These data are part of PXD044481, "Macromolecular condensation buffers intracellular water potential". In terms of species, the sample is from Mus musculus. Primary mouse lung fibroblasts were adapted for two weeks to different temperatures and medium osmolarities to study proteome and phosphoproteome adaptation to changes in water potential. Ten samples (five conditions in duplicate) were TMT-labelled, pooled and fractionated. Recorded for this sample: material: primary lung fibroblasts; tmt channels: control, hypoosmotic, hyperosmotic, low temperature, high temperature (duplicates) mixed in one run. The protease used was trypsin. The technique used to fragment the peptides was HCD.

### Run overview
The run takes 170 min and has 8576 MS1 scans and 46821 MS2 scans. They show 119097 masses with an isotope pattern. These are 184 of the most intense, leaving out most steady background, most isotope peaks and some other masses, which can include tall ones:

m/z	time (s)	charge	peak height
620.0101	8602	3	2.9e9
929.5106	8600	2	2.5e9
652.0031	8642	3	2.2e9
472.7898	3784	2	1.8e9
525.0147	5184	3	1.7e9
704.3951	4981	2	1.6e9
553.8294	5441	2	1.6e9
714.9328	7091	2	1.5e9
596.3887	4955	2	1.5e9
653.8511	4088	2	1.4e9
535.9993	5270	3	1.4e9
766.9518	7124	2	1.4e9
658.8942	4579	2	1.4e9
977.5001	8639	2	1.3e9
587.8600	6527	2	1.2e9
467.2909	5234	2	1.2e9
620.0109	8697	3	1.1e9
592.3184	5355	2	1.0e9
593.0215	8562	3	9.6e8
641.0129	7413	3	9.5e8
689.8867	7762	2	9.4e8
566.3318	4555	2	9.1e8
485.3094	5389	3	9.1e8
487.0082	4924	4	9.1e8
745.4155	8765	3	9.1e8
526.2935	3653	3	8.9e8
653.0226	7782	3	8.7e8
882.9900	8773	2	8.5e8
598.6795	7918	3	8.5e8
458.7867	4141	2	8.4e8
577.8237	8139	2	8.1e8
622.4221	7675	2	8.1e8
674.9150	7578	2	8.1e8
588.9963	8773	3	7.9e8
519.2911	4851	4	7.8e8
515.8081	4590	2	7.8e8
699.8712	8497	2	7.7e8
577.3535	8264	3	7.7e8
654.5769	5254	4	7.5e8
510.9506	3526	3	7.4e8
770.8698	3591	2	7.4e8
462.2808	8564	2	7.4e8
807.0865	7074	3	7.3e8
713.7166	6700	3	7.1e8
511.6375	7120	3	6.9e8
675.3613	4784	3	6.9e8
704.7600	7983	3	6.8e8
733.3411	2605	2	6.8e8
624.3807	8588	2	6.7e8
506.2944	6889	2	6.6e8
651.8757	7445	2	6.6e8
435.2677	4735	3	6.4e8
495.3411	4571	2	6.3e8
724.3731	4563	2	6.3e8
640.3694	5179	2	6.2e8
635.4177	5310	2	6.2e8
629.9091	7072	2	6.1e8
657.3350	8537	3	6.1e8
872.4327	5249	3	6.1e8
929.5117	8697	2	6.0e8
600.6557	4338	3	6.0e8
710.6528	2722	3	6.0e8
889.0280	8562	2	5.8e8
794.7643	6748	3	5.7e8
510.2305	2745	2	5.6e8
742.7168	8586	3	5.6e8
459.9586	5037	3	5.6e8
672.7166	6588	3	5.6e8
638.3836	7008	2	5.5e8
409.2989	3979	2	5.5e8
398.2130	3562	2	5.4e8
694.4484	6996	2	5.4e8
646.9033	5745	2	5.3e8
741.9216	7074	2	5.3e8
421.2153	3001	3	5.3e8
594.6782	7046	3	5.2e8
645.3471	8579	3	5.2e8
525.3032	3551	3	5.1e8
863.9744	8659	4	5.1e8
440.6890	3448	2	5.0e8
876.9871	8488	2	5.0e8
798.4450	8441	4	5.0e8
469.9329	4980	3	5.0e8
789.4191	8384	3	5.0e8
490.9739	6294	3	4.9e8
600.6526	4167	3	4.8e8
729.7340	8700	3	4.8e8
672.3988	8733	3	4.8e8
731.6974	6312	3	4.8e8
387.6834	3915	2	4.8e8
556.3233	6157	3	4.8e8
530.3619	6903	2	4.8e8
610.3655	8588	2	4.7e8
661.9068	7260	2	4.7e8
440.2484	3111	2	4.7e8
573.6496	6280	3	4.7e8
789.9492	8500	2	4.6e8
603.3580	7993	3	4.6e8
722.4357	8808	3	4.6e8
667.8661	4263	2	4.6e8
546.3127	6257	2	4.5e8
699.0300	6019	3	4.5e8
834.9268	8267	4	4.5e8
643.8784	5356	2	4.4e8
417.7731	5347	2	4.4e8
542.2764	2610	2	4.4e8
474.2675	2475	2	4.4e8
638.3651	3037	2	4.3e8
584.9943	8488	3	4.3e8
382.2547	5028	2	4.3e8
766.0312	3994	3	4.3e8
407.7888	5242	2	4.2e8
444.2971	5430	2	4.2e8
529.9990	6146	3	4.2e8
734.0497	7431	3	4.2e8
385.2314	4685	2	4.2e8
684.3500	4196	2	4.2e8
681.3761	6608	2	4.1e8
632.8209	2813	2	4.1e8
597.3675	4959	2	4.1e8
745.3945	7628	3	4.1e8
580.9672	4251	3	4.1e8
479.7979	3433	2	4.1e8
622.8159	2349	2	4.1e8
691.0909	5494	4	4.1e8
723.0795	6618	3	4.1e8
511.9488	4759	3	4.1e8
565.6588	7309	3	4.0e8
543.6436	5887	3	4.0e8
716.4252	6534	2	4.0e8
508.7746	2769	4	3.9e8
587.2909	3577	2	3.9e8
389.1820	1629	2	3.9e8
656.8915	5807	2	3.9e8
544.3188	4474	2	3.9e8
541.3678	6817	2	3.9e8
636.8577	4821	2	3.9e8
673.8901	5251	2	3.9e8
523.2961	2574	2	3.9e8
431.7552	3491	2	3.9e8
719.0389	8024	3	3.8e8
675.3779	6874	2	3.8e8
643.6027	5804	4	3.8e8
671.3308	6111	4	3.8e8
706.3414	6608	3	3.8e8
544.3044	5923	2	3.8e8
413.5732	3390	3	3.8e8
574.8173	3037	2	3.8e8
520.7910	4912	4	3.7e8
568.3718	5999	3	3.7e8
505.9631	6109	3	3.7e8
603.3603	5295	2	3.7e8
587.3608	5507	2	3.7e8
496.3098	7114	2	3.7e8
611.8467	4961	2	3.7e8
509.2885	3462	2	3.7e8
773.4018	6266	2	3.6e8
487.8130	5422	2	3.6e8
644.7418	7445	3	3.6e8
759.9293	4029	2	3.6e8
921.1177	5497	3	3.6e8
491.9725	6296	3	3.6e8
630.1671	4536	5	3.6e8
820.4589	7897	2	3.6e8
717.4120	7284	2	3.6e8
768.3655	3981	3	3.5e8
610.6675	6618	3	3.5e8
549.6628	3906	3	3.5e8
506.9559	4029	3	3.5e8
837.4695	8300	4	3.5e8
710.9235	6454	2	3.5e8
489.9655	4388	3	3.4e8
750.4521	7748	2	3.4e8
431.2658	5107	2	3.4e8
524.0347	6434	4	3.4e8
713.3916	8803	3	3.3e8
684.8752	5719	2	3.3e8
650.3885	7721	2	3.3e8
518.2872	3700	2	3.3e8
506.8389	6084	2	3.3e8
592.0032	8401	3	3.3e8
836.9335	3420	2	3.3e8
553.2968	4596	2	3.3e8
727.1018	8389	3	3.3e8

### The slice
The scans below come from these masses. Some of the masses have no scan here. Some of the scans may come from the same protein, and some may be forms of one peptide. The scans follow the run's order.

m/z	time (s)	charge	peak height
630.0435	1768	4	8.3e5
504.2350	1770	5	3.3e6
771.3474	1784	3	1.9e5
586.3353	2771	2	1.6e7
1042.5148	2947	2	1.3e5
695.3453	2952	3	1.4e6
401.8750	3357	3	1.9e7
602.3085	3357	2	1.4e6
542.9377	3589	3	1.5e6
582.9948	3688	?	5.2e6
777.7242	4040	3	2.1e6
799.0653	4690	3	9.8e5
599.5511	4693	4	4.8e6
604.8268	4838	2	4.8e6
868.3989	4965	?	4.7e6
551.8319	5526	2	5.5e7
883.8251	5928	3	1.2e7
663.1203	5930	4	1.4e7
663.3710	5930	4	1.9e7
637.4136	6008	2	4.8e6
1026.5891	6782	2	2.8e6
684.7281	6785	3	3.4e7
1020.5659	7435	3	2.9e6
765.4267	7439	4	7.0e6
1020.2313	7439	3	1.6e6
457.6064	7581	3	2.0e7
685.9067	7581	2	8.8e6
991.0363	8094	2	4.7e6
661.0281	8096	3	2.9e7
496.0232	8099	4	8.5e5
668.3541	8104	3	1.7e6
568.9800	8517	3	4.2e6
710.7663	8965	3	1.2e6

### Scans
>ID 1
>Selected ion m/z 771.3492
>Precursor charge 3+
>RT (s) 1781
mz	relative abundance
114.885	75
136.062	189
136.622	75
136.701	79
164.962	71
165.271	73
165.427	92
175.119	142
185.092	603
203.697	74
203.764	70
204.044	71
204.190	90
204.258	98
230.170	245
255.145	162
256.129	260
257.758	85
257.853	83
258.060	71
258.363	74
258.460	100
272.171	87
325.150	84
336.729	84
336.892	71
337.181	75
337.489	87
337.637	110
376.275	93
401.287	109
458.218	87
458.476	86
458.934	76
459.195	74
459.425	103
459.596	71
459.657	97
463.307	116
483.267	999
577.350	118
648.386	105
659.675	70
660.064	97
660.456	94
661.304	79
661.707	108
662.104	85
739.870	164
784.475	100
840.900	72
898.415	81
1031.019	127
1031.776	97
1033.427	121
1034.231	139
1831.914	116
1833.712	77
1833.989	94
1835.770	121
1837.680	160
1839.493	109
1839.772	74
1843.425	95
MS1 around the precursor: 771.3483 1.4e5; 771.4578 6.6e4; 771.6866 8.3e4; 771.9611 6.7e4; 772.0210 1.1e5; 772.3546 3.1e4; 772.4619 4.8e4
Annotated peaks: 376.275 is y1; 463.307 is y2; 577.350 is y3; 648.386 is y4; 739.870 is y12(2+); 840.900 is y14(2+); 898.415 is y15(2+); 185.092 is b2; 256.129 is b3; 325.150 is b4-H2O; 230.170 is cleaved tag
Match: (ac)-AAASSSDSDSGRAESNEANSK(tmt)
P(correct): 0.90
From: BBSome complex member BBS1 (Bbs1, Q3V3N7)

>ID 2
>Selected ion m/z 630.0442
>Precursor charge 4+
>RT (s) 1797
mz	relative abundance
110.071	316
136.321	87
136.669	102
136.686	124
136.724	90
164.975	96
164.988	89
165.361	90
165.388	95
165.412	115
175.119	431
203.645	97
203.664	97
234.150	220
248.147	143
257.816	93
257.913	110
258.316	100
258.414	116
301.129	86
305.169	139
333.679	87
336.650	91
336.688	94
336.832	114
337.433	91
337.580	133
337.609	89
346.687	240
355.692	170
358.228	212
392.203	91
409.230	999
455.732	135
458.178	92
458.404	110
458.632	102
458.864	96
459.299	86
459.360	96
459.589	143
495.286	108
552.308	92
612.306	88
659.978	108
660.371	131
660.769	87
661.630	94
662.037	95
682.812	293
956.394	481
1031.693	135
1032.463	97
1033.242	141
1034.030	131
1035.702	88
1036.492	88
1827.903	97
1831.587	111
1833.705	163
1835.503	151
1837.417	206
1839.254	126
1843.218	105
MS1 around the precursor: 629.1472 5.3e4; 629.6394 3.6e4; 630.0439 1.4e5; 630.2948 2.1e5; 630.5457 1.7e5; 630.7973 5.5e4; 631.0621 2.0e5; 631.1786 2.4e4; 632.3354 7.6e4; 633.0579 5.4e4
Annotated peaks: 175.119 is y1; 409.230 is y3; 682.812 is y11(2+); 358.228 is b2; 495.286 is b3; 248.147 is b3(2+); 552.308 is b4; 305.169 is b5(2+); 355.692 is b6(2+); 455.732 is b8(2+); 392.203 is y3-NH3; 346.687 is b6-H2O(2+); 110.071 is imm H
Match: (tmt)-GAHGGTAEQDPREEAEEDPHR
P(correct): 0.90
From: Band 4.1-like protein 2 (Epb41l2, O70318)

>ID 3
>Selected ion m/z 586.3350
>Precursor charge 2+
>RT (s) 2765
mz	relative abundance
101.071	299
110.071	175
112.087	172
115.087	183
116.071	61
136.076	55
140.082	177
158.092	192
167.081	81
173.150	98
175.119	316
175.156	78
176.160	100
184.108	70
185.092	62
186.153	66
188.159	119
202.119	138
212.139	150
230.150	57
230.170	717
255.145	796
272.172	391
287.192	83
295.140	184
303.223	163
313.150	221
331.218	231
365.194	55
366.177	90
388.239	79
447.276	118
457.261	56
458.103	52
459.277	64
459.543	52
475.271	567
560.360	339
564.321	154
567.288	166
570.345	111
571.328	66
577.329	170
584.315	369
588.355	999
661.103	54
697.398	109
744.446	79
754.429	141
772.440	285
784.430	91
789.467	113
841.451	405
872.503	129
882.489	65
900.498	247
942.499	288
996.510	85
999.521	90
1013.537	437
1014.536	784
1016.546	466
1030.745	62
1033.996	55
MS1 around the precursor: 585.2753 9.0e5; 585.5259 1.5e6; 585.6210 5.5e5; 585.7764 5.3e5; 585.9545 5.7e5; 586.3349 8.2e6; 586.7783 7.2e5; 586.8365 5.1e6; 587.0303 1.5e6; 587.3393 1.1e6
Annotated peaks: 175.119 is y1; 272.172 is y2; 584.315 is y5; 697.398 is y6; 784.430 is y7; 841.451 is y8; 331.218 is b1; 388.239 is b2; 475.271 is b3; 588.355 is b4; 772.440 is b6; 900.498 is b7; 158.092 is y1-NH3; 255.145 is y2-NH3; 567.288 is y5-NH3; 457.261 is b3-H2O; 570.345 is b4-H2O; 754.429 is b6-H2O; 882.489 is b7-H2O; 303.223 is a1; 447.276 is a3; 560.360 is a4; 744.446 is a6; 872.503 is a7; 577.329 is precursor-H2O(2+); 167.081 is internal PS-H2O; 185.092 is internal PS; 295.140 is internal PSQ-H2O; 313.150 is internal PSQ; 101.071 is imm Q; 112.087 is imm R-NH3; 230.170 is cleaved tag
Match: (tmt)-TGSLPSQPR
P(correct): 0.99
From: AHNAK nucleoprotein 2 (Ahnak2, A0A7N9VR94)

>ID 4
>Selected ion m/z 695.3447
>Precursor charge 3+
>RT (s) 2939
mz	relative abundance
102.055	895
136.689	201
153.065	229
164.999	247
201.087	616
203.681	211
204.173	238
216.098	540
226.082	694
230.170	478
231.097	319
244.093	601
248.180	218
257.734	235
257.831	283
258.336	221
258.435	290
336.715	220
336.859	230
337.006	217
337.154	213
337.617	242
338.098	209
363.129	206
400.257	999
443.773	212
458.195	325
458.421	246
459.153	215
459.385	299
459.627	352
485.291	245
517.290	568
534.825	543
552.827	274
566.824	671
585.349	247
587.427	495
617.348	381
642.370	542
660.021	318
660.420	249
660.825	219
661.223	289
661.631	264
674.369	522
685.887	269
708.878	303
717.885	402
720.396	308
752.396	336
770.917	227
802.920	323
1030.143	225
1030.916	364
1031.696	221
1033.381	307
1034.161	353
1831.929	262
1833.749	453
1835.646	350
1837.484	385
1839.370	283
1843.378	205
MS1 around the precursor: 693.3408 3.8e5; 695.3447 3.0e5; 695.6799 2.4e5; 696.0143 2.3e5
Annotated peaks: 587.427 is b1; 400.257 is b3(2+); 443.773 is b4(2+); 517.290 is b5(2+); 566.824 is b6(2+); 617.348 is b7(2+); 674.369 is b8(2+); 717.885 is b9(2+); 201.087 is y2-H2O; 708.878 is b9-H2O(2+); 752.396 is b10-H2O(2+); 802.920 is b11-H2O(2+); 102.055 is imm E; 230.170 is cleaved tag
Match: (tmt)-K(tmt)PDSM(ox)VTNSSTENEA
P(correct): 0.99
From: Cytoplasmic dynein 1 light intermediate chain 2 (Dync1li2, Q6PDL0)

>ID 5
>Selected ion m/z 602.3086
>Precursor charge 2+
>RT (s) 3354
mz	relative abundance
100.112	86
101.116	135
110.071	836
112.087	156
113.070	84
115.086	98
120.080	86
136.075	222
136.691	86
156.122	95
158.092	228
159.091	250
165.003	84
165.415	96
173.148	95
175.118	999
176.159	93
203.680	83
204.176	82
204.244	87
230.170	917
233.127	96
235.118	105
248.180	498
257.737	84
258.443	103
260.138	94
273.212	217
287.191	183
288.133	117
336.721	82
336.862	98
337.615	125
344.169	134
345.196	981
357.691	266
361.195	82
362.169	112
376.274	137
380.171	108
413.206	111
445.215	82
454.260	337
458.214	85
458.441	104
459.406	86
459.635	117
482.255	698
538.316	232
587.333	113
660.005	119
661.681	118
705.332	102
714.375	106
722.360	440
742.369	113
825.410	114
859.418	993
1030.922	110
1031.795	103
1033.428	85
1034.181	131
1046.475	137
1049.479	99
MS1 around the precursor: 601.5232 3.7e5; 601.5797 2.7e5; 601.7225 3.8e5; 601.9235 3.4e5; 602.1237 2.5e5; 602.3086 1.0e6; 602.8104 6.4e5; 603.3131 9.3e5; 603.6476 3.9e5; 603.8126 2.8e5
Annotated peaks: 175.118 is y1; 361.195 is y2; 722.360 is y5; 859.418 is y6; 345.196 is b1; 482.255 is b2; 742.369 is b4; 158.092 is y1-NH3; 344.169 is y2-NH3; 445.215 is y3-NH3; 705.332 is y5-NH3; 825.410 is b5-H2O; 413.206 is b5-H2O(2+); 454.260 is a2; 714.375 is a4; 235.118 is internal HP; 260.138 is internal TW-CO; 288.133 is internal TW; 362.169 is internal PYT; 110.071 is imm H; 112.087 is imm R-NH3; 136.075 is imm Y; 159.091 is imm W; 230.170 is cleaved tag
Match: (tmt)-DHPYTWR
P(correct): 0.98
From: Protein phosphatase methylesterase 1 (Ppme1, Q8BVQ5)

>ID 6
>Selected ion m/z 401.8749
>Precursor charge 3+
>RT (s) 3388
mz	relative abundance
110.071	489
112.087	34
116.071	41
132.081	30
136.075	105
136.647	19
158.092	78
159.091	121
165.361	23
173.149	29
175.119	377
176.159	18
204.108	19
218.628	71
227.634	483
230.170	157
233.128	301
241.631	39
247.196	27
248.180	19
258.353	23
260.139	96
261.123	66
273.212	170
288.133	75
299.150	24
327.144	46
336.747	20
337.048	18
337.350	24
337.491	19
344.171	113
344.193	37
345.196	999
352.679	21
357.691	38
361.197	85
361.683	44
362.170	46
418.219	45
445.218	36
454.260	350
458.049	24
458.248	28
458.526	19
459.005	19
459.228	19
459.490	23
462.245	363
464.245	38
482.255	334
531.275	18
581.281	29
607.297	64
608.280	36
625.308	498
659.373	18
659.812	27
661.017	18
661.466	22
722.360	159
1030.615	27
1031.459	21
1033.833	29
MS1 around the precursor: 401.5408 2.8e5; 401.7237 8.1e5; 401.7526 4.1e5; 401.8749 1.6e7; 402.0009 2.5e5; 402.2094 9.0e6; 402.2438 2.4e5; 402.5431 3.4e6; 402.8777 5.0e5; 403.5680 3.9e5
The same neutral mass as scan 5, at another charge. Shared peaks include that scan's b1, b2, y1, y2 and y5.
Annotated peaks: 175.119 is y1; 361.197 is y2; 462.245 is y3; 625.308 is y4; 722.360 is y5; 361.683 is y5(2+); 345.196 is b1; 482.255 is b2; 241.631 is b2(2+); 158.092 is y1-NH3; 344.171 is y2-NH3; 445.218 is y3-NH3; 607.297 is y4-H2O; 608.280 is y4-NH3; 352.679 is y5-H2O(2+); 464.245 is b2-H2O; 454.260 is a2; 233.128 is internal PY-CO; 260.139 is internal TW-CO; 261.123 is internal PY; 288.133 is internal TW; 362.170 is internal PYT; 110.071 is imm H; 112.087 is imm R-NH3; 136.075 is imm Y; 159.091 is imm W; 230.170 is cleaved tag
Match: (tmt)-DHPYTWR
P(correct): 0.99
From: Protein phosphatase methylesterase 1 (Ppme1, Q8BVQ5)

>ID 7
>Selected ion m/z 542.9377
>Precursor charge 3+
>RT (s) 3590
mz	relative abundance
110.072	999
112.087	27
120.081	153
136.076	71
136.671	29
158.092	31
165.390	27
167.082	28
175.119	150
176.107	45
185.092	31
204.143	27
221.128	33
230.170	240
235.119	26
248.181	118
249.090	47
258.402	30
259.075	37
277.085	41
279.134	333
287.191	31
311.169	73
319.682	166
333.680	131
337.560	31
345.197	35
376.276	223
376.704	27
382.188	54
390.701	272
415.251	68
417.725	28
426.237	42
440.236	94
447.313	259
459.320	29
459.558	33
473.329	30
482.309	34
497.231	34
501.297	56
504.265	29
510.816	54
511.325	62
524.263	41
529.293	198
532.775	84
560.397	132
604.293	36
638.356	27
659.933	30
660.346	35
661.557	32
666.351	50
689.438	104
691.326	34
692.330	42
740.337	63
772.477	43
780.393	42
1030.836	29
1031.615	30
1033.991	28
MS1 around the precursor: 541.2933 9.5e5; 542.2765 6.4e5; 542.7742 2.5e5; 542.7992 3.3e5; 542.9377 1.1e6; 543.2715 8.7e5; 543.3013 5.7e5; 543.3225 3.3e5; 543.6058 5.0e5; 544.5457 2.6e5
Annotated peaks: 279.134 is y2; 287.191 is b1; 415.251 is b2; 529.293 is b3; 666.351 is b4; 333.680 is b4(2+); 780.393 is b5; 390.701 is b5(2+); 440.236 is b6(2+); 504.265 is b7(2+); 532.775 is b8(2+); 382.188 is b5-NH3(2+); 524.263 is b8-NH3(2+); 501.297 is a3; 638.356 is a4; 235.119 is internal HP; 110.072 is imm H; 120.081 is imm F; 136.076 is imm Y; 230.170 is cleaved tag
Match: (tmt)-GQNHNVQGFHPY
P(correct): 0.99
From: DAZ-associated protein 1 (Dazap1, Q9JII5)

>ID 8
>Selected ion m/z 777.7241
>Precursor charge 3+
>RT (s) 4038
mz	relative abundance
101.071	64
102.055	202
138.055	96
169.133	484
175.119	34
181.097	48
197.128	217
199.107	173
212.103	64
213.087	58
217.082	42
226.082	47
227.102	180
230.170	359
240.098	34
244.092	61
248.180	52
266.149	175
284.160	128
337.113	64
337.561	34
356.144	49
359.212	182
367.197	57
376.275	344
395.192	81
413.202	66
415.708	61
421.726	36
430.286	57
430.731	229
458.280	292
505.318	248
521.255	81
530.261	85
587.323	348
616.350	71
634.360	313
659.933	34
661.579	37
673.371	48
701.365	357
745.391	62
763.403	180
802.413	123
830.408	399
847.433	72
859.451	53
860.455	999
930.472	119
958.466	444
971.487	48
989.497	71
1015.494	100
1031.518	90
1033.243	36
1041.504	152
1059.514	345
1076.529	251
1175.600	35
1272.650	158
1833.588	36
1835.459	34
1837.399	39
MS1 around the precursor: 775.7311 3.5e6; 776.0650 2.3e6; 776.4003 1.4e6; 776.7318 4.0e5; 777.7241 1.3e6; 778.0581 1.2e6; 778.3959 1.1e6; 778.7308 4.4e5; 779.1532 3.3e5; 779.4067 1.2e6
Annotated peaks: 376.275 is y1; 505.318 is y2; 634.360 is y3; 763.403 is y4; 860.455 is y5; 430.731 is y5(2+); 989.497 is y6; 1076.529 is y7; 1175.600 is y8; 1272.650 is y9; 359.212 is b1; 458.280 is b2; 587.323 is b3; 701.365 is b4; 830.408 is b5; 958.466 is b6; 1059.514 is b7; 616.350 is y3-H2O; 745.391 is y4-H2O; 421.726 is y5-H2O(2+); 971.487 is y6-H2O; 1041.504 is b7-H2O; 430.286 is a2; 673.371 is a4; 802.413 is a5; 930.472 is a6; 1031.518 is a7; 169.133 is internal PV-CO; 181.097 is internal TP-H2O; 197.128 is internal PV; 199.107 is internal TP; 217.082 is internal SE; 226.082 is internal EN-H2O; 227.102 is internal EP; 244.092 is internal EN; 266.149 is internal PVS-H2O; 284.160 is internal PVS; 356.144 is internal EPE; 413.202 is internal PVSE; 101.071 is imm Q; 102.055 is imm E; 230.170 is cleaved tag
Match: (tmt)-EVENEQTPVSEPEEEK(tmt)
P(correct): 0.99
From: Band 4.1-like protein 2 (Epb41l2, O70318)

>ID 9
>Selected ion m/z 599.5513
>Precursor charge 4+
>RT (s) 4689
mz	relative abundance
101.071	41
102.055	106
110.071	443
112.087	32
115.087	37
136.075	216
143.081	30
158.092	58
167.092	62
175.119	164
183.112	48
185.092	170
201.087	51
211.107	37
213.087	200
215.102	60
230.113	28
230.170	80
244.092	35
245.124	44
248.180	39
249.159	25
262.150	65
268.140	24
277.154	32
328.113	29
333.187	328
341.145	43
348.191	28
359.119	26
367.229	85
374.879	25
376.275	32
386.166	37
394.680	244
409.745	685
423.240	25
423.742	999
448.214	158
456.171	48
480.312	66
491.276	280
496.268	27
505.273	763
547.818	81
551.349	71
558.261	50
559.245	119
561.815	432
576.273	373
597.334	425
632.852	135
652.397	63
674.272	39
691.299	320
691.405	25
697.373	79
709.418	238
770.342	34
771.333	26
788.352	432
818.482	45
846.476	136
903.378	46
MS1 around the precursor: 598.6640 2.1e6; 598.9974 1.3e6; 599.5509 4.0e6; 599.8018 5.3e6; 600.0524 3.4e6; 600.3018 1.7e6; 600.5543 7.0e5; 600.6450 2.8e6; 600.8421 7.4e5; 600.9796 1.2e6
Annotated peaks: 175.119 is y1; 262.150 is y2; 333.187 is y3; 448.214 is y4; 576.273 is y5; 691.299 is y6; 788.352 is y7; 394.680 is y7(2+); 903.378 is y8; 367.229 is b1; 480.312 is b2; 551.349 is b3; 652.397 is b4; 709.418 is b5; 846.476 is b6; 423.742 is b6(2+); 505.273 is b7(2+); 561.815 is b8(2+); 374.879 is b8(3+); 597.334 is b9(2+); 632.852 is b10(2+); 697.373 is b11(2+); 158.092 is y1-NH3; 245.124 is y2-NH3; 558.261 is y5-H2O; 559.245 is y5-NH3; 674.272 is y6-NH3; 770.342 is y7-H2O; 771.333 is y7-NH3; 386.166 is y7-NH3(2+); 691.405 is b5-H2O; 496.268 is b7-H2O(2+); 818.482 is a6; 115.087 is internal AA-CO; 143.081 is internal AA; 185.092 is internal DP-CO; 201.087 is internal AE; 213.087 is internal DP; 215.102 is internal VD; 230.113 is internal ATG; 244.092 is internal DQ; 249.159 is internal YL-CO; 277.154 is internal YL; 328.113 is internal DPD; 341.145 is internal PDQ; 348.191 is internal YLA; 359.119 is internal DQD; 456.171 is internal DPDQ; 101.071 is imm Q; 102.055 is imm E; 110.071 is imm H; 112.087 is imm R-NH3; 136.075 is imm Y; 230.170 is cleaved tag
Match: (tmt)-HLATGHYLAAEVDPDQDASR
P(correct): 0.99
From: Isoform 2 of Inositol 1,4,5-trisphosphate-gated calcium channel ITPR1 (Itpr1, P11881-2)

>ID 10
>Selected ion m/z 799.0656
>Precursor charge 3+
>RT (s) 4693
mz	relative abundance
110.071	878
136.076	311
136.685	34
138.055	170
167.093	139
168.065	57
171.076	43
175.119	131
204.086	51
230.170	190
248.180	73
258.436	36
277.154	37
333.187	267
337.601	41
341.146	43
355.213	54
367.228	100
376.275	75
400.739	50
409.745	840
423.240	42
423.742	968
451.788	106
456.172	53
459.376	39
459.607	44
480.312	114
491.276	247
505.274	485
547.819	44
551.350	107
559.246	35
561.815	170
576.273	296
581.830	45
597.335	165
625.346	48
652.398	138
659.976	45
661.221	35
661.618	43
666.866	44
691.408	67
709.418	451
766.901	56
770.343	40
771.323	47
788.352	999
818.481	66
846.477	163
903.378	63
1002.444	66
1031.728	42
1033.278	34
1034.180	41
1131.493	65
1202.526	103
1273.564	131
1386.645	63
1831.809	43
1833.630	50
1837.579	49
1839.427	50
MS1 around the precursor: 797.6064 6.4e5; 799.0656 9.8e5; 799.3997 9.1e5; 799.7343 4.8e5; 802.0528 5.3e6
The same neutral mass as scan 9, in a different charge state and at about the same time. Recurring here: that scan's b7(2+), b8(2+), b9(2+), y1, y3, y5, y7 and y8.
Annotated peaks: 175.119 is y1; 333.187 is y3; 576.273 is y5; 788.352 is y7; 903.378 is y8; 1002.444 is y9; 1131.493 is y10; 1202.526 is y11; 1273.564 is y12; 1386.645 is y13; 367.228 is b1; 480.312 is b2; 551.350 is b3; 652.398 is b4; 709.418 is b5; 355.213 is b5(2+); 846.477 is b6; 423.742 is b6(2+); 505.274 is b7(2+); 561.815 is b8(2+); 597.335 is b9(2+); 559.246 is y5-NH3; 770.343 is y7-H2O; 771.323 is y7-NH3; 691.408 is b5-H2O; 818.481 is a6; 277.154 is internal YL; 341.146 is internal PDQ; 456.172 is internal DPDQ; 110.071 is imm H; 136.076 is imm Y; 230.170 is cleaved tag
Match: (tmt)-HLATGHYLAAEVDPDQDASR
P(correct): 0.99
From: Isoform 2 of Inositol 1,4,5-trisphosphate-gated calcium channel ITPR1 (Itpr1, P11881-2)

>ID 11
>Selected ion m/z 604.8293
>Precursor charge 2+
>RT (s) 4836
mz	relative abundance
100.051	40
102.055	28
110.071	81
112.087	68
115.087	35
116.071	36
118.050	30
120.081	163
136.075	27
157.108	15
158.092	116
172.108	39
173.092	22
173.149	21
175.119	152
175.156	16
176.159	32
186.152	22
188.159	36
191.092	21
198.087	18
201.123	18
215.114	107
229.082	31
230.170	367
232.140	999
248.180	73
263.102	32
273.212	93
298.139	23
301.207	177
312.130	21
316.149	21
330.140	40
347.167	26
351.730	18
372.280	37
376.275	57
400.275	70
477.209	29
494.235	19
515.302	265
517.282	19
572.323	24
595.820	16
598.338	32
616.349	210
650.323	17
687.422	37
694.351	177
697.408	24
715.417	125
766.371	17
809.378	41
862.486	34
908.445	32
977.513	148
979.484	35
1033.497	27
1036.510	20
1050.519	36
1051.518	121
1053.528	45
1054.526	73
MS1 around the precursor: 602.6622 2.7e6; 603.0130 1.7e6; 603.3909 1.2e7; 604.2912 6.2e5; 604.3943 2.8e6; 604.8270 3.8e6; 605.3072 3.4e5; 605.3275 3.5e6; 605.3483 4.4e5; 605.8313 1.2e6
Annotated peaks: no assignments
Match: not identified

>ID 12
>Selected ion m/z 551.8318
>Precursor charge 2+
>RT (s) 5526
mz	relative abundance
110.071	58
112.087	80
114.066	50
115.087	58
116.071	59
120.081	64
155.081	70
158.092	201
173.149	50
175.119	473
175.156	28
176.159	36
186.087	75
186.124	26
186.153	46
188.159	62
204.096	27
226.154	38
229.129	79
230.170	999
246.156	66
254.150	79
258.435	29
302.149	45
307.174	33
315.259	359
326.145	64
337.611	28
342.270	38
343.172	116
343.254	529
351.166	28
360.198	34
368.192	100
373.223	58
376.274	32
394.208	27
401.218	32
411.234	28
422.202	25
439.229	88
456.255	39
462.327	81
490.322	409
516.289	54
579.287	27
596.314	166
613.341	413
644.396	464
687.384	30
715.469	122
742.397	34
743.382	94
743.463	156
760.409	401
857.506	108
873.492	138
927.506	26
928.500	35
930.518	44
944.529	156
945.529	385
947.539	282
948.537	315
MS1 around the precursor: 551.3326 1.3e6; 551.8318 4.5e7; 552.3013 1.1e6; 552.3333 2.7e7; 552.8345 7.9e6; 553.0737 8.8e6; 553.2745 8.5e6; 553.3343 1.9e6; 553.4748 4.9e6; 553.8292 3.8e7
Annotated peaks: 175.119 is y1; 246.156 is y2; 360.198 is y3; 516.289 is y5; 613.341 is y6; 307.174 is y6(2+); 760.409 is y7; 343.254 is b1; 490.322 is b2; 644.396 is b4; 743.463 is b5; 857.506 is b6; 158.092 is y1-NH3; 229.129 is y2-NH3; 343.172 is y3-NH3; 596.314 is y6-NH3; 743.382 is y7-NH3; 315.259 is a1; 462.327 is a2; 715.469 is a5; 155.081 is internal PG; 186.087 is internal NA; 254.150 is internal PGV; 302.149 is internal FPG; 368.192 is internal PGVN; 401.218 is internal FPGV; 439.229 is internal PGVNA; 112.087 is imm R-NH3; 120.081 is imm F; 230.170 is cleaved tag
Match: (tmt)-IFPGVNAR
P(correct): 0.99
From: Ubiquitin-like modifier-activating enzyme ATG7 (Atg7, Q9D906)

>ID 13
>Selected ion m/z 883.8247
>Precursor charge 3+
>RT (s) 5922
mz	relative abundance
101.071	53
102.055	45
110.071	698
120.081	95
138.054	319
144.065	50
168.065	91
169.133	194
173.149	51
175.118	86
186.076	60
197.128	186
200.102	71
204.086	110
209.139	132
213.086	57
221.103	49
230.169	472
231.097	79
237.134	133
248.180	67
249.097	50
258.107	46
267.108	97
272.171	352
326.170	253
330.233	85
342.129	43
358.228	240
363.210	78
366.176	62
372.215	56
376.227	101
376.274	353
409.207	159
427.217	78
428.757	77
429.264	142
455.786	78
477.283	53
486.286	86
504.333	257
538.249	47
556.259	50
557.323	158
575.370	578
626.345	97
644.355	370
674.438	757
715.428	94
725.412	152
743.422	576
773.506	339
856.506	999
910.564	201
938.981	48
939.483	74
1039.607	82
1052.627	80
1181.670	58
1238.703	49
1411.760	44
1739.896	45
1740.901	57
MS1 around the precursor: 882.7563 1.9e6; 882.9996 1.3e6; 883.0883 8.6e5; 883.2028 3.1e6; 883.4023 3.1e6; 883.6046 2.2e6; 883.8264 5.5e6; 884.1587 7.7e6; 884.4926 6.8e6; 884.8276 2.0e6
Annotated peaks: 376.274 is y1; 504.333 is y2; 575.370 is y3; 674.438 is y4; 773.506 is y5; 910.564 is y6; 455.786 is y6(2+); 1039.607 is y7; 1238.703 is y9; 358.228 is b1; 429.264 is b2; 486.286 is b3; 557.323 is b4; 644.355 is b5; 743.422 is b6; 856.506 is b7; 1052.627 is b9; 1181.670 is b10; 1411.760 is b12; 1739.896 is b15; 938.981 is b16(2+); 626.345 is b5-H2O; 725.412 is b6-H2O; 330.233 is a1; 715.428 is a6; 169.133 is internal PV-CO; 197.128 is internal PV; 200.102 is internal AQ; 209.139 is internal HV-CO; 213.086 is internal ET-H2O; 231.097 is internal ET; 237.134 is internal HV; 249.097 is internal EH-H2O; 258.107 is internal QE; 267.108 is internal EH; 326.170 is internal PVE; 366.176 is internal EHV; 427.217 is internal PVET; 556.259 is internal PVETE; 101.071 is imm Q; 102.055 is imm E; 110.071 is imm H; 230.169 is cleaved tag; 939.483 is b16(2+) isotope; 1740.901 is b15 isotope
Match: (tmt)-QAGASVLPVETEAQEHVVAQK(tmt)
P(correct): 0.99
From: Band 4.1-like protein 2 (Epb41l2, O70318)

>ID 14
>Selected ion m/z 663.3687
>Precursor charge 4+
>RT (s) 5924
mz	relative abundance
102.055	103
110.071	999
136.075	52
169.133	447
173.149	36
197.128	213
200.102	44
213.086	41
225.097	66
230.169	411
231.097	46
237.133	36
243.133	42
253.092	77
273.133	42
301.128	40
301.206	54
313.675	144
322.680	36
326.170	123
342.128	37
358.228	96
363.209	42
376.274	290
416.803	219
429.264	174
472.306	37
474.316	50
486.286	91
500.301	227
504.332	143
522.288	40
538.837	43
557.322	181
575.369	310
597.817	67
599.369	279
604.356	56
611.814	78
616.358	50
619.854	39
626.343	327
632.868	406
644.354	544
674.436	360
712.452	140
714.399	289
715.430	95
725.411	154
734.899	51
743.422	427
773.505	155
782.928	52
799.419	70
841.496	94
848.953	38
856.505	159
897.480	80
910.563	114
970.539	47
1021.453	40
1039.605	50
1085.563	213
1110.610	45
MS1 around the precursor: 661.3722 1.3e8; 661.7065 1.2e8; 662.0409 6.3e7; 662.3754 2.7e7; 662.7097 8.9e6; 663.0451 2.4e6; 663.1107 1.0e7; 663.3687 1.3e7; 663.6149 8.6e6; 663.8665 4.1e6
Annotated peaks: 376.274 is y1; 504.332 is y2; 575.369 is y3; 674.436 is y4; 773.505 is y5; 910.563 is y6; 1039.605 is y7; 619.854 is y9(2+); 734.899 is y11(2+); 799.419 is y12(2+); 848.953 is y13(2+); 897.480 is y14(2+); 358.228 is b1; 429.264 is b2; 486.286 is b3; 557.322 is b4; 644.354 is b5; 743.422 is b6; 856.505 is b7; 626.343 is b5-H2O; 725.411 is b6-H2O; 616.358 is a5; 715.430 is a6; 169.133 is internal PV-CO; 197.128 is internal PV; 200.102 is internal AQ; 213.086 is internal ET-H2O; 231.097 is internal ET; 237.133 is internal HV; 326.170 is internal PVE; 102.055 is imm E; 110.071 is imm H; 230.169 is cleaved tag
Match: (tmt)-QAGASVLPVETEAQEHVVAQK(tmt) picked at isotope +1
P(correct): 0.99
From: Band 4.1-like protein 2 (Epb41l2, O70318)

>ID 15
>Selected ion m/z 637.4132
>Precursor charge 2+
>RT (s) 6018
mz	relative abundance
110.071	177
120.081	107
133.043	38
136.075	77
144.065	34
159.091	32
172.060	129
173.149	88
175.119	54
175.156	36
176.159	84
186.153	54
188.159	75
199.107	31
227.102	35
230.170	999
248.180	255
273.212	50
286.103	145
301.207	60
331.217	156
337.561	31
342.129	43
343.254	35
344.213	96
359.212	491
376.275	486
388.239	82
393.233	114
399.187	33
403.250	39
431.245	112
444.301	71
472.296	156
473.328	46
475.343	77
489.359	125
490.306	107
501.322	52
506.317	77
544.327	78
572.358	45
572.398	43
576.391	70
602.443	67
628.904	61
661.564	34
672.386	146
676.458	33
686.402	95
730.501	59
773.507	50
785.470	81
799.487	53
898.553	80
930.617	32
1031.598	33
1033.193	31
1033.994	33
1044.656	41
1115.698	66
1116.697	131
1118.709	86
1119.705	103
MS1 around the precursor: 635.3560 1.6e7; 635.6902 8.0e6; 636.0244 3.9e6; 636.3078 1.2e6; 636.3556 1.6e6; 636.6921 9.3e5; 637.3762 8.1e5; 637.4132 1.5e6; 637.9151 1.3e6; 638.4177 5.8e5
Annotated peaks: 376.275 is y1; 489.359 is y2; 602.443 is y3; 730.501 is y4; 930.617 is y6; 344.213 is b1; 431.245 is b2; 544.327 is b3; 672.386 is b4; 785.470 is b5; 898.553 is b6; 403.250 is a2; 628.904 is precursor-NH3(2+); 230.170 is cleaved tag
Match: (tmt)-NSIQLLK(tmt)
P(correct): 0.50
Lower-ranked matches: (tmt)-NSLQLIK(tmt) - 0.50
From: Dynein axonemal heavy chain 7 (Dnah7b, L7N1Y0)

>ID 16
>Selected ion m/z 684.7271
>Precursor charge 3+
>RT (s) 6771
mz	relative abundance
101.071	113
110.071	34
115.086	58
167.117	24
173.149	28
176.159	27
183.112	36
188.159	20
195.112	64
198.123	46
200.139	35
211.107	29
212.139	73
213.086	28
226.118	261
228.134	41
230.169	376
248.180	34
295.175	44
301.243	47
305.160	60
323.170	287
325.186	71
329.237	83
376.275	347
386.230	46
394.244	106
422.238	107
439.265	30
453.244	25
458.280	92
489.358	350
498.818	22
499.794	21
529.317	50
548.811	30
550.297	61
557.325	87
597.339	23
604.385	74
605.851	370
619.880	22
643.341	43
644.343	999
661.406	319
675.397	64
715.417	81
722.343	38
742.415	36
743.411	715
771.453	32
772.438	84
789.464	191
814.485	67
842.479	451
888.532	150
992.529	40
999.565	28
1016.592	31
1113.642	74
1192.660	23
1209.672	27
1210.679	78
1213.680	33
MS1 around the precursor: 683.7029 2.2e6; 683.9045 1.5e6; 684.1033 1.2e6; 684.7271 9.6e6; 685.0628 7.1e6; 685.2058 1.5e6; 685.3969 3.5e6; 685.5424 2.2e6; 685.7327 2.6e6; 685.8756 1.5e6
Annotated peaks: 376.275 is y1; 489.358 is y2; 604.385 is y3; 661.406 is y4; 789.464 is y5; 888.532 is y6; 1016.592 is y7; 1113.642 is y8; 557.325 is y8(2+); 605.851 is y9(2+); 329.237 is b1; 458.280 is b2; 529.317 is b3; 644.343 is b4; 743.411 is b5; 842.479 is b6; 771.453 is y5-H2O; 772.438 is y5-NH3; 386.230 is y5-H2O(2+); 999.565 is y7-NH3; 499.794 is y7-H2O(2+); 548.811 is y8-NH3(2+); 597.339 is y9-NH3(2+); 301.243 is a1; 715.417 is a5; 814.485 is a6; 167.117 is internal PP-CO; 195.112 is internal PP; 198.123 is internal PQ-CO; 200.139 is internal QV-CO; 226.118 is internal PQ; 228.134 is internal QV; 323.170 is internal PPQ; 325.186 is internal PQV; 422.238 is internal VPPQ; 453.244 is internal PQVQ; 550.297 is internal PPQVQ; 101.071 is imm Q; 230.169 is cleaved tag
Match: (tmt)-VEADVVPPQVQGDLK(tmt)
P(correct): 0.99
From: AHNAK nucleoprotein 2 (Ahnak2, A0A7N9VR94)

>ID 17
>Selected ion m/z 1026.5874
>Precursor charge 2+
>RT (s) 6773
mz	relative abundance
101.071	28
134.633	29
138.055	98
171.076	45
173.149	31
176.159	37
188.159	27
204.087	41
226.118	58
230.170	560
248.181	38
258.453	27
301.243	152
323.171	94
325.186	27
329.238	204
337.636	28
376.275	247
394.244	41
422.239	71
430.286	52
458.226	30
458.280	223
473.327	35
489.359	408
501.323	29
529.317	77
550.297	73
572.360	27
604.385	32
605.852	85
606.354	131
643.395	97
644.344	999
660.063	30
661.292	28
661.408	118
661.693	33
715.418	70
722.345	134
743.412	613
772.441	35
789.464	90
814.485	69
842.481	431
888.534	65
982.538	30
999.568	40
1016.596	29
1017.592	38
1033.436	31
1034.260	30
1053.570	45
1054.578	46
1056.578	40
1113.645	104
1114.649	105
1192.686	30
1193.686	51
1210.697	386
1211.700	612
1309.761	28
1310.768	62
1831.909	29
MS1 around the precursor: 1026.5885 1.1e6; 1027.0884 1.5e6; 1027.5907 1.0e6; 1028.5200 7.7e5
Same neutral mass as scan 16, in a different charge state and at about the same time. The peaks in common include that scan's y2, y3, y4, y5, y6, y7, y8 and y9(2+).
Annotated peaks: 376.275 is y1; 489.359 is y2; 604.385 is y3; 661.408 is y4; 789.464 is y5; 888.534 is y6; 1016.596 is y7; 1113.645 is y8; 1210.697 is y9; 605.852 is y9(2+); 1309.761 is y10; 329.238 is b1; 458.280 is b2; 529.317 is b3; 644.344 is b4; 743.412 is b5; 842.481 is b6; 643.395 is y4-H2O; 772.441 is y5-NH3; 999.568 is y7-NH3; 1192.686 is y9-H2O; 301.243 is a1; 430.286 is a2; 501.323 is a3; 715.418 is a5; 814.485 is a6; 1017.592 is precursor-H2O(2+); 226.118 is internal PQ; 323.171 is internal PPQ; 325.186 is internal PQV; 422.239 is internal VPPQ; 550.297 is internal PPQVQ; 101.071 is imm Q; 230.170 is cleaved tag; 1114.649 is y8 isotope
Match: (tmt)-VEADVVPPQVQGDLK(tmt)
P(correct): 0.99
From: AHNAK nucleoprotein 2 (Ahnak2, A0A7N9VR94)

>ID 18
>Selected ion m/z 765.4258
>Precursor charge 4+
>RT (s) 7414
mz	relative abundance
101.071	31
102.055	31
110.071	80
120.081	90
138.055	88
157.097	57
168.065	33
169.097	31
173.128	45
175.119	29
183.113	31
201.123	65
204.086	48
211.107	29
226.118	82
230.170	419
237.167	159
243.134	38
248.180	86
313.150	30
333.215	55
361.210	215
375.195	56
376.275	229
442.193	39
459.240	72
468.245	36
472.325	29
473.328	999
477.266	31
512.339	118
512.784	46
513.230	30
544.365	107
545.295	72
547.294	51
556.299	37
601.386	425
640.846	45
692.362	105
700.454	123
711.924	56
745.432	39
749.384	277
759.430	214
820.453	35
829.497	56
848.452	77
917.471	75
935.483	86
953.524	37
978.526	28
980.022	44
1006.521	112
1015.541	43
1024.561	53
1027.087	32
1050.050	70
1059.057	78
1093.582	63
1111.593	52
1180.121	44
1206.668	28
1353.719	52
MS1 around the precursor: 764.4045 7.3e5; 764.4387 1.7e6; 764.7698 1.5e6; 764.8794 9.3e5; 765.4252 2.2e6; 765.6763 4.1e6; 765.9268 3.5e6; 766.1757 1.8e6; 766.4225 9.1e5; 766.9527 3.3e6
Annotated peaks: 376.275 is y1; 473.328 is y2; 237.167 is y2(2+); 544.365 is y3; 601.386 is y4; 700.454 is y5; 829.497 is y6; 1027.087 is y16(2+); 361.210 is b1; 545.295 is b3; 692.362 is b4; 749.384 is b5; 848.452 is b6; 935.483 is b7; 1006.521 is b8; 759.430 is b11(2+); 980.022 is b15(2+); 1015.541 is b16(2+); 1059.057 is b17(2+); 1180.121 is b19(2+); 917.471 is b7-H2O; 1050.050 is b17-H2O(2+); 333.215 is a1; 820.453 is a6; 978.526 is a8; 157.097 is internal GV; 169.097 is internal AP; 173.128 is internal SL-CO; 183.113 is internal SL-H2O; 201.123 is internal SL; 226.118 is internal APG; 243.134 is internal LE; 313.150 is internal PSQ; 442.193 is internal PSQE; 512.339 is internal PGK(tmt); 513.230 is internal PSQEA; 101.071 is imm Q; 102.055 is imm E; 120.081 is imm F; 230.170 is cleaved tag
Match: (tmt)-MPSFGVSAPGK(tmt)PSQEASLEVGAPK(tmt)
P(correct): 0.99
From: AHNAK nucleoprotein 2 (Ahnak2, A0A7N9VR94)

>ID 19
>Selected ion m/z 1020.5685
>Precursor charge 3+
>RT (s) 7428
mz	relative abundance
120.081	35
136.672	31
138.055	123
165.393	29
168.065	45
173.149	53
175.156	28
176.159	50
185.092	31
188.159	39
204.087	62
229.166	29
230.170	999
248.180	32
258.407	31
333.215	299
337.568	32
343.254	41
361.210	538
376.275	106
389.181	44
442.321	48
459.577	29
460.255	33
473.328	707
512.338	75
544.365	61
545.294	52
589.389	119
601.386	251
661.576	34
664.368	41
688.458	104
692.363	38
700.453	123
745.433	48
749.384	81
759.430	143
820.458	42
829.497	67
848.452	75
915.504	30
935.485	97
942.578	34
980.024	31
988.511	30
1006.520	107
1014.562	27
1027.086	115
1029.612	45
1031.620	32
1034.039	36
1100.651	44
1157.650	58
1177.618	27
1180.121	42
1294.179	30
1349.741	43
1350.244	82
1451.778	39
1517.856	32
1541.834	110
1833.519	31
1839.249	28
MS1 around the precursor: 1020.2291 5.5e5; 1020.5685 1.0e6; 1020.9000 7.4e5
Annotated peaks: 376.275 is y1; 473.328 is y2; 544.365 is y3; 601.386 is y4; 700.453 is y5; 829.497 is y6; 942.578 is y7; 1029.612 is y8; 1100.651 is y9; 1541.834 is y13; 1027.086 is y16(2+); 1349.741 is y23(2+); 361.210 is b1; 545.294 is b3; 692.363 is b4; 749.384 is b5; 848.452 is b6; 935.485 is b7; 1006.520 is b8; 1517.856 is b11; 759.430 is b11(2+); 915.504 is b14(2+); 980.024 is b15(2+); 1180.121 is b19(2+); 988.511 is b8-H2O; 333.215 is a1; 664.368 is a4; 820.458 is a6; 1014.562 is precursor-NH3(3+); 185.092 is internal PS; 389.181 is internal PSFG; 512.338 is internal PGK(tmt); 120.081 is imm F; 230.170 is cleaved tag; 1350.244 is y23(2+) isotope
Match: (tmt)-MPSFGVSAPGK(tmt)PSQEASLEVGAPK(tmt) picked at isotope +1
P(correct): 0.90
From: AHNAK nucleoprotein 2 (Ahnak2, A0A7N9VR94)

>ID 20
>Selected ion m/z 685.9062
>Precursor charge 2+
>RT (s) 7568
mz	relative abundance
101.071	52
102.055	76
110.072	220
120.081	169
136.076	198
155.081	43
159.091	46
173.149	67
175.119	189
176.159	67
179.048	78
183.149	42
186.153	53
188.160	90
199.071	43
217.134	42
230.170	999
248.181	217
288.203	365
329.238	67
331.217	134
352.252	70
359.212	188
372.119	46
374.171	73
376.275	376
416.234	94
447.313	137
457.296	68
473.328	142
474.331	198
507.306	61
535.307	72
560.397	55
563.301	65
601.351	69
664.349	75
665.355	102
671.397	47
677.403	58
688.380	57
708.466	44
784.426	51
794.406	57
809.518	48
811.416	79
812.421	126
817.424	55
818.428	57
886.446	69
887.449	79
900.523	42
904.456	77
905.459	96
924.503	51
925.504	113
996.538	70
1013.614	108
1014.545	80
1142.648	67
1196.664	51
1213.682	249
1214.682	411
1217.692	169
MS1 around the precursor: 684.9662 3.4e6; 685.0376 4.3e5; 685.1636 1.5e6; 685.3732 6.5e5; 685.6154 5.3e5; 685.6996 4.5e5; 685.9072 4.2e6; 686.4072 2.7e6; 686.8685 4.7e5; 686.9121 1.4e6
Annotated peaks: 376.275 is y1; 447.313 is y2; 560.397 is y3; 359.212 is b1; 416.234 is b2; 563.301 is b3; 664.349 is b4; 811.416 is b5; 924.503 is b6; 331.217 is a1; 535.307 is a3; 102.055 is imm E; 120.081 is imm F; 230.170 is cleaved tag
Match: (tmt)-EGFTFLAK(tmt)
P(correct): 0.99
From: Ubiquitin-like modifier-activating enzyme ATG7 (Atg7, Q9D906)

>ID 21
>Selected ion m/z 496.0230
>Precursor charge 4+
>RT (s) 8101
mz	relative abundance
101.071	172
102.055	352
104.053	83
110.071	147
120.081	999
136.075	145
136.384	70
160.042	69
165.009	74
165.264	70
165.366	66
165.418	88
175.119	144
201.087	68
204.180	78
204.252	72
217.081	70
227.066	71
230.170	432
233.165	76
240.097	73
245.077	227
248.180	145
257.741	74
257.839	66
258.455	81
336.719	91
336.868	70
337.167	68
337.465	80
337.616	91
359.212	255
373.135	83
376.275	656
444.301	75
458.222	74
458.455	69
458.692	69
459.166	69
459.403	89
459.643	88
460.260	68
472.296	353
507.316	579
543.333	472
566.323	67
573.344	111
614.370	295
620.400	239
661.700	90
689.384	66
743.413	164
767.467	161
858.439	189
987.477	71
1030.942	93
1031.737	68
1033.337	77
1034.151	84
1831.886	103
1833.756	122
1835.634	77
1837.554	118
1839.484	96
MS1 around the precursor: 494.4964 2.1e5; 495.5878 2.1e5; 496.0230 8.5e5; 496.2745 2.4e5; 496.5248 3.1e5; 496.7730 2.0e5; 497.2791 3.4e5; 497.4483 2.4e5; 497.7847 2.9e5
Annotated peaks: 376.275 is y1; 507.316 is y2; 620.400 is y3; 767.467 is y4; 359.212 is b1; 472.296 is b2; 543.333 is b3; 614.370 is b4; 743.413 is b5; 858.439 is b6; 987.477 is b7; 444.301 is a2; 201.087 is internal AE; 217.081 is internal ED-CO; 227.066 is internal ED-H2O; 245.077 is internal ED; 373.135 is internal DEQ; 101.071 is imm Q; 102.055 is imm E; 104.053 is imm M; 120.081 is imm F; 230.170 is cleaved tag
Match: (tmt)-ELAAEDEQVFLMK(tmt)
P(correct): 0.99
From: Cytoplasmic dynein 1 light intermediate chain 2 (Dync1li2, Q6PDL0)

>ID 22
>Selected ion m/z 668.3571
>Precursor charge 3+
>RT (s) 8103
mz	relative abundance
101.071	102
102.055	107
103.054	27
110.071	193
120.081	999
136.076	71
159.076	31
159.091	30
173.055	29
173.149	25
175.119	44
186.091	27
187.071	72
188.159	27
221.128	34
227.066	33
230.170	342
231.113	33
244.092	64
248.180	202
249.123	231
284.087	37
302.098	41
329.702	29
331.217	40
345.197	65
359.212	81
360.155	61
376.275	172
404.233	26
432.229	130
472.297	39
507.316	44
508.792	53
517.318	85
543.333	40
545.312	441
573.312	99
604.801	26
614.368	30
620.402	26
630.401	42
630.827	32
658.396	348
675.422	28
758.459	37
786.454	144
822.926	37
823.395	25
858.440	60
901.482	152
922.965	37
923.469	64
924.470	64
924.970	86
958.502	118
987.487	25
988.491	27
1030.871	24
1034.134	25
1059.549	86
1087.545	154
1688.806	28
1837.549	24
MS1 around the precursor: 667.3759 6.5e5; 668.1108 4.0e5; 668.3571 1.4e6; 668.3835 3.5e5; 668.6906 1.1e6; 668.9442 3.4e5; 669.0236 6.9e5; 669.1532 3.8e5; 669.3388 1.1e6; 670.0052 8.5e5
Annotated peaks: no assignments
Match: no reliable match

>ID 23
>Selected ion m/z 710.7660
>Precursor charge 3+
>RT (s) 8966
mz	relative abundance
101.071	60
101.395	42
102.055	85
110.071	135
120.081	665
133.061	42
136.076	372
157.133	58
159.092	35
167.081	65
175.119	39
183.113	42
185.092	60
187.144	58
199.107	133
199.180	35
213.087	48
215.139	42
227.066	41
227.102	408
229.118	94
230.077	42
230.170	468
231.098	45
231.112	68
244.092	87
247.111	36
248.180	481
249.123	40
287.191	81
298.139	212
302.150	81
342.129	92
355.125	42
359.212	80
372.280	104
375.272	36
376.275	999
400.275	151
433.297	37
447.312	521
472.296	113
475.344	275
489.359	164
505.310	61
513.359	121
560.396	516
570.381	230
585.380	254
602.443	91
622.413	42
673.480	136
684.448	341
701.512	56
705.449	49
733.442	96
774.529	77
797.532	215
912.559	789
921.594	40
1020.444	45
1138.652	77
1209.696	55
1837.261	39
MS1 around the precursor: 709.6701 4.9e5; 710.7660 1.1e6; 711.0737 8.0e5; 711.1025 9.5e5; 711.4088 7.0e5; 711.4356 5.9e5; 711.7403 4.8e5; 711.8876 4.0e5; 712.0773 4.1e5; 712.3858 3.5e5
Annotated peaks: 376.275 is y1; 447.312 is y2; 560.396 is y3; 673.480 is y4; 774.529 is y5; 921.594 is y6; 359.212 is b1; 472.296 is b2; 585.380 is b3; 684.448 is b4; 797.532 is b5; 912.559 is b6; 1138.652 is b8; 1209.696 is b9; 185.092 is internal DP-CO; 187.144 is internal TI-CO; 199.107 is internal PE-CO; 213.087 is internal DP; 215.139 is internal TI; 227.102 is internal PE; 229.118 is internal LD; 231.112 is internal FT-H2O; 249.123 is internal FT; 298.139 is internal PEA; 342.129 is internal DPE; 102.055 is imm E; 120.081 is imm F; 230.170 is cleaved tag
Match: (tmt)-ELLVLDPEAFTILAK(tmt)
P(correct): 0.99
From: BBSome complex member BBS1 (Bbs1, Q3V3N7)

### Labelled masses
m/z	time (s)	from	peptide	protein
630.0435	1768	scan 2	(tmt)-GAHGGTAEQDPREEAEEDPHR	Epb41l2
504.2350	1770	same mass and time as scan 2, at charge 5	(tmt)-GAHGGTAEQDPREEAEEDPHR	Epb41l2
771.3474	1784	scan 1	(ac)-AAASSSDSDSGRAESNEANSK(tmt)	Bbs1
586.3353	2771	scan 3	(tmt)-TGSLPSQPR	Ahnak2
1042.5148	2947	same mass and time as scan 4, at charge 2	(tmt)-K(tmt)PDSM(ox)VTNSSTENEA	Dync1li2
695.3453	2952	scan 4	(tmt)-K(tmt)PDSM(ox)VTNSSTENEA	Dync1li2
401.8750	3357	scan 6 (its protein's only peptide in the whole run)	(tmt)-DHPYTWR	Ppme1 (rests on one peptide)
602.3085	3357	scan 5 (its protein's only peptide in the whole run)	(tmt)-DHPYTWR	Ppme1 (rests on one peptide)
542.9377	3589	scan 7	(tmt)-GQNHNVQGFHPY	Dazap1
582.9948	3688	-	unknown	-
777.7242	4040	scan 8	(tmt)-EVENEQTPVSEPEEEK(tmt)	Epb41l2
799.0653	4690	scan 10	(tmt)-HLATGHYLAAEVDPDQDASR	Itpr1
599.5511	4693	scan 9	(tmt)-HLATGHYLAAEVDPDQDASR	Itpr1
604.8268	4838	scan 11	unknown	-
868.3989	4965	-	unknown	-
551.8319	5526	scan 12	(tmt)-IFPGVNAR	Atg7
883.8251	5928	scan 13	(tmt)-QAGASVLPVETEAQEHVVAQK(tmt)	Epb41l2
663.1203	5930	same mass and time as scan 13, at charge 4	(tmt)-QAGASVLPVETEAQEHVVAQK(tmt)	Epb41l2
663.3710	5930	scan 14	(tmt)-QAGASVLPVETEAQEHVVAQK(tmt) picked at isotope +1	Epb41l2
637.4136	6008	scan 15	(tmt)-NSIQLLK(tmt) (I or L uncertain)	Dnah7b
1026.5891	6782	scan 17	(tmt)-VEADVVPPQVQGDLK(tmt)	Ahnak2
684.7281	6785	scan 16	(tmt)-VEADVVPPQVQGDLK(tmt)	Ahnak2
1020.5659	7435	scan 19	(tmt)-MPSFGVSAPGK(tmt)PSQEASLEVGAPK(tmt) picked at isotope +1	Ahnak2
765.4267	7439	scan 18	(tmt)-MPSFGVSAPGK(tmt)PSQEASLEVGAPK(tmt)	Ahnak2
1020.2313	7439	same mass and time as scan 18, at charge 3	(tmt)-MPSFGVSAPGK(tmt)PSQEASLEVGAPK(tmt)	Ahnak2
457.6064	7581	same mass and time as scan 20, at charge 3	(tmt)-EGFTFLAK(tmt)	Atg7
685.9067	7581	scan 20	(tmt)-EGFTFLAK(tmt)	Atg7
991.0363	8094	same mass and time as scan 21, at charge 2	(tmt)-ELAAEDEQVFLMK(tmt)	Dync1li2
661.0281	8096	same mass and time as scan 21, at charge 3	(tmt)-ELAAEDEQVFLMK(tmt)	Dync1li2
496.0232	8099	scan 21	(tmt)-ELAAEDEQVFLMK(tmt)	Dync1li2
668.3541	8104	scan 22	unknown	-
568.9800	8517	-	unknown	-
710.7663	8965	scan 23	(tmt)-ELLVLDPEAFTILAK(tmt)	Bbs1

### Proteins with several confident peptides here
- Scans 1 and 23: 2 peptides of BBSome complex member BBS1 (Bbs1, Q3V3N7). These scans cover residues 2-22 and 227-241 of its 593 residues.
- Scans 2, 8, 13 and 14: 3 peptides of Band 4.1-like protein 2 (Epb41l2, O70318). These scans cover residues 29-44, 785-805 and 811-831 of its 988 residues.
- Scans 3, 16, 17, 18 and 19: 3 peptides of AHNAK nucleoprotein 2 (Ahnak2, A0A7N9VR94). These scans cover residues 871-885, 1711-1734 and 3075-3083 of its 3501 residues.
- Scans 4 and 21: 2 peptides of Cytoplasmic dynein 1 light intermediate chain 2 (Dync1li2, Q6PDL0). These scans cover residues 353-365 and 478-492 of its 492 residues.
- Scans 12 and 20: 2 peptides of Ubiquitin-like modifier-activating enzyme ATG7 (Atg7, Q9D906). These scans cover residues 420-427 and 655-662 of its 698 residues.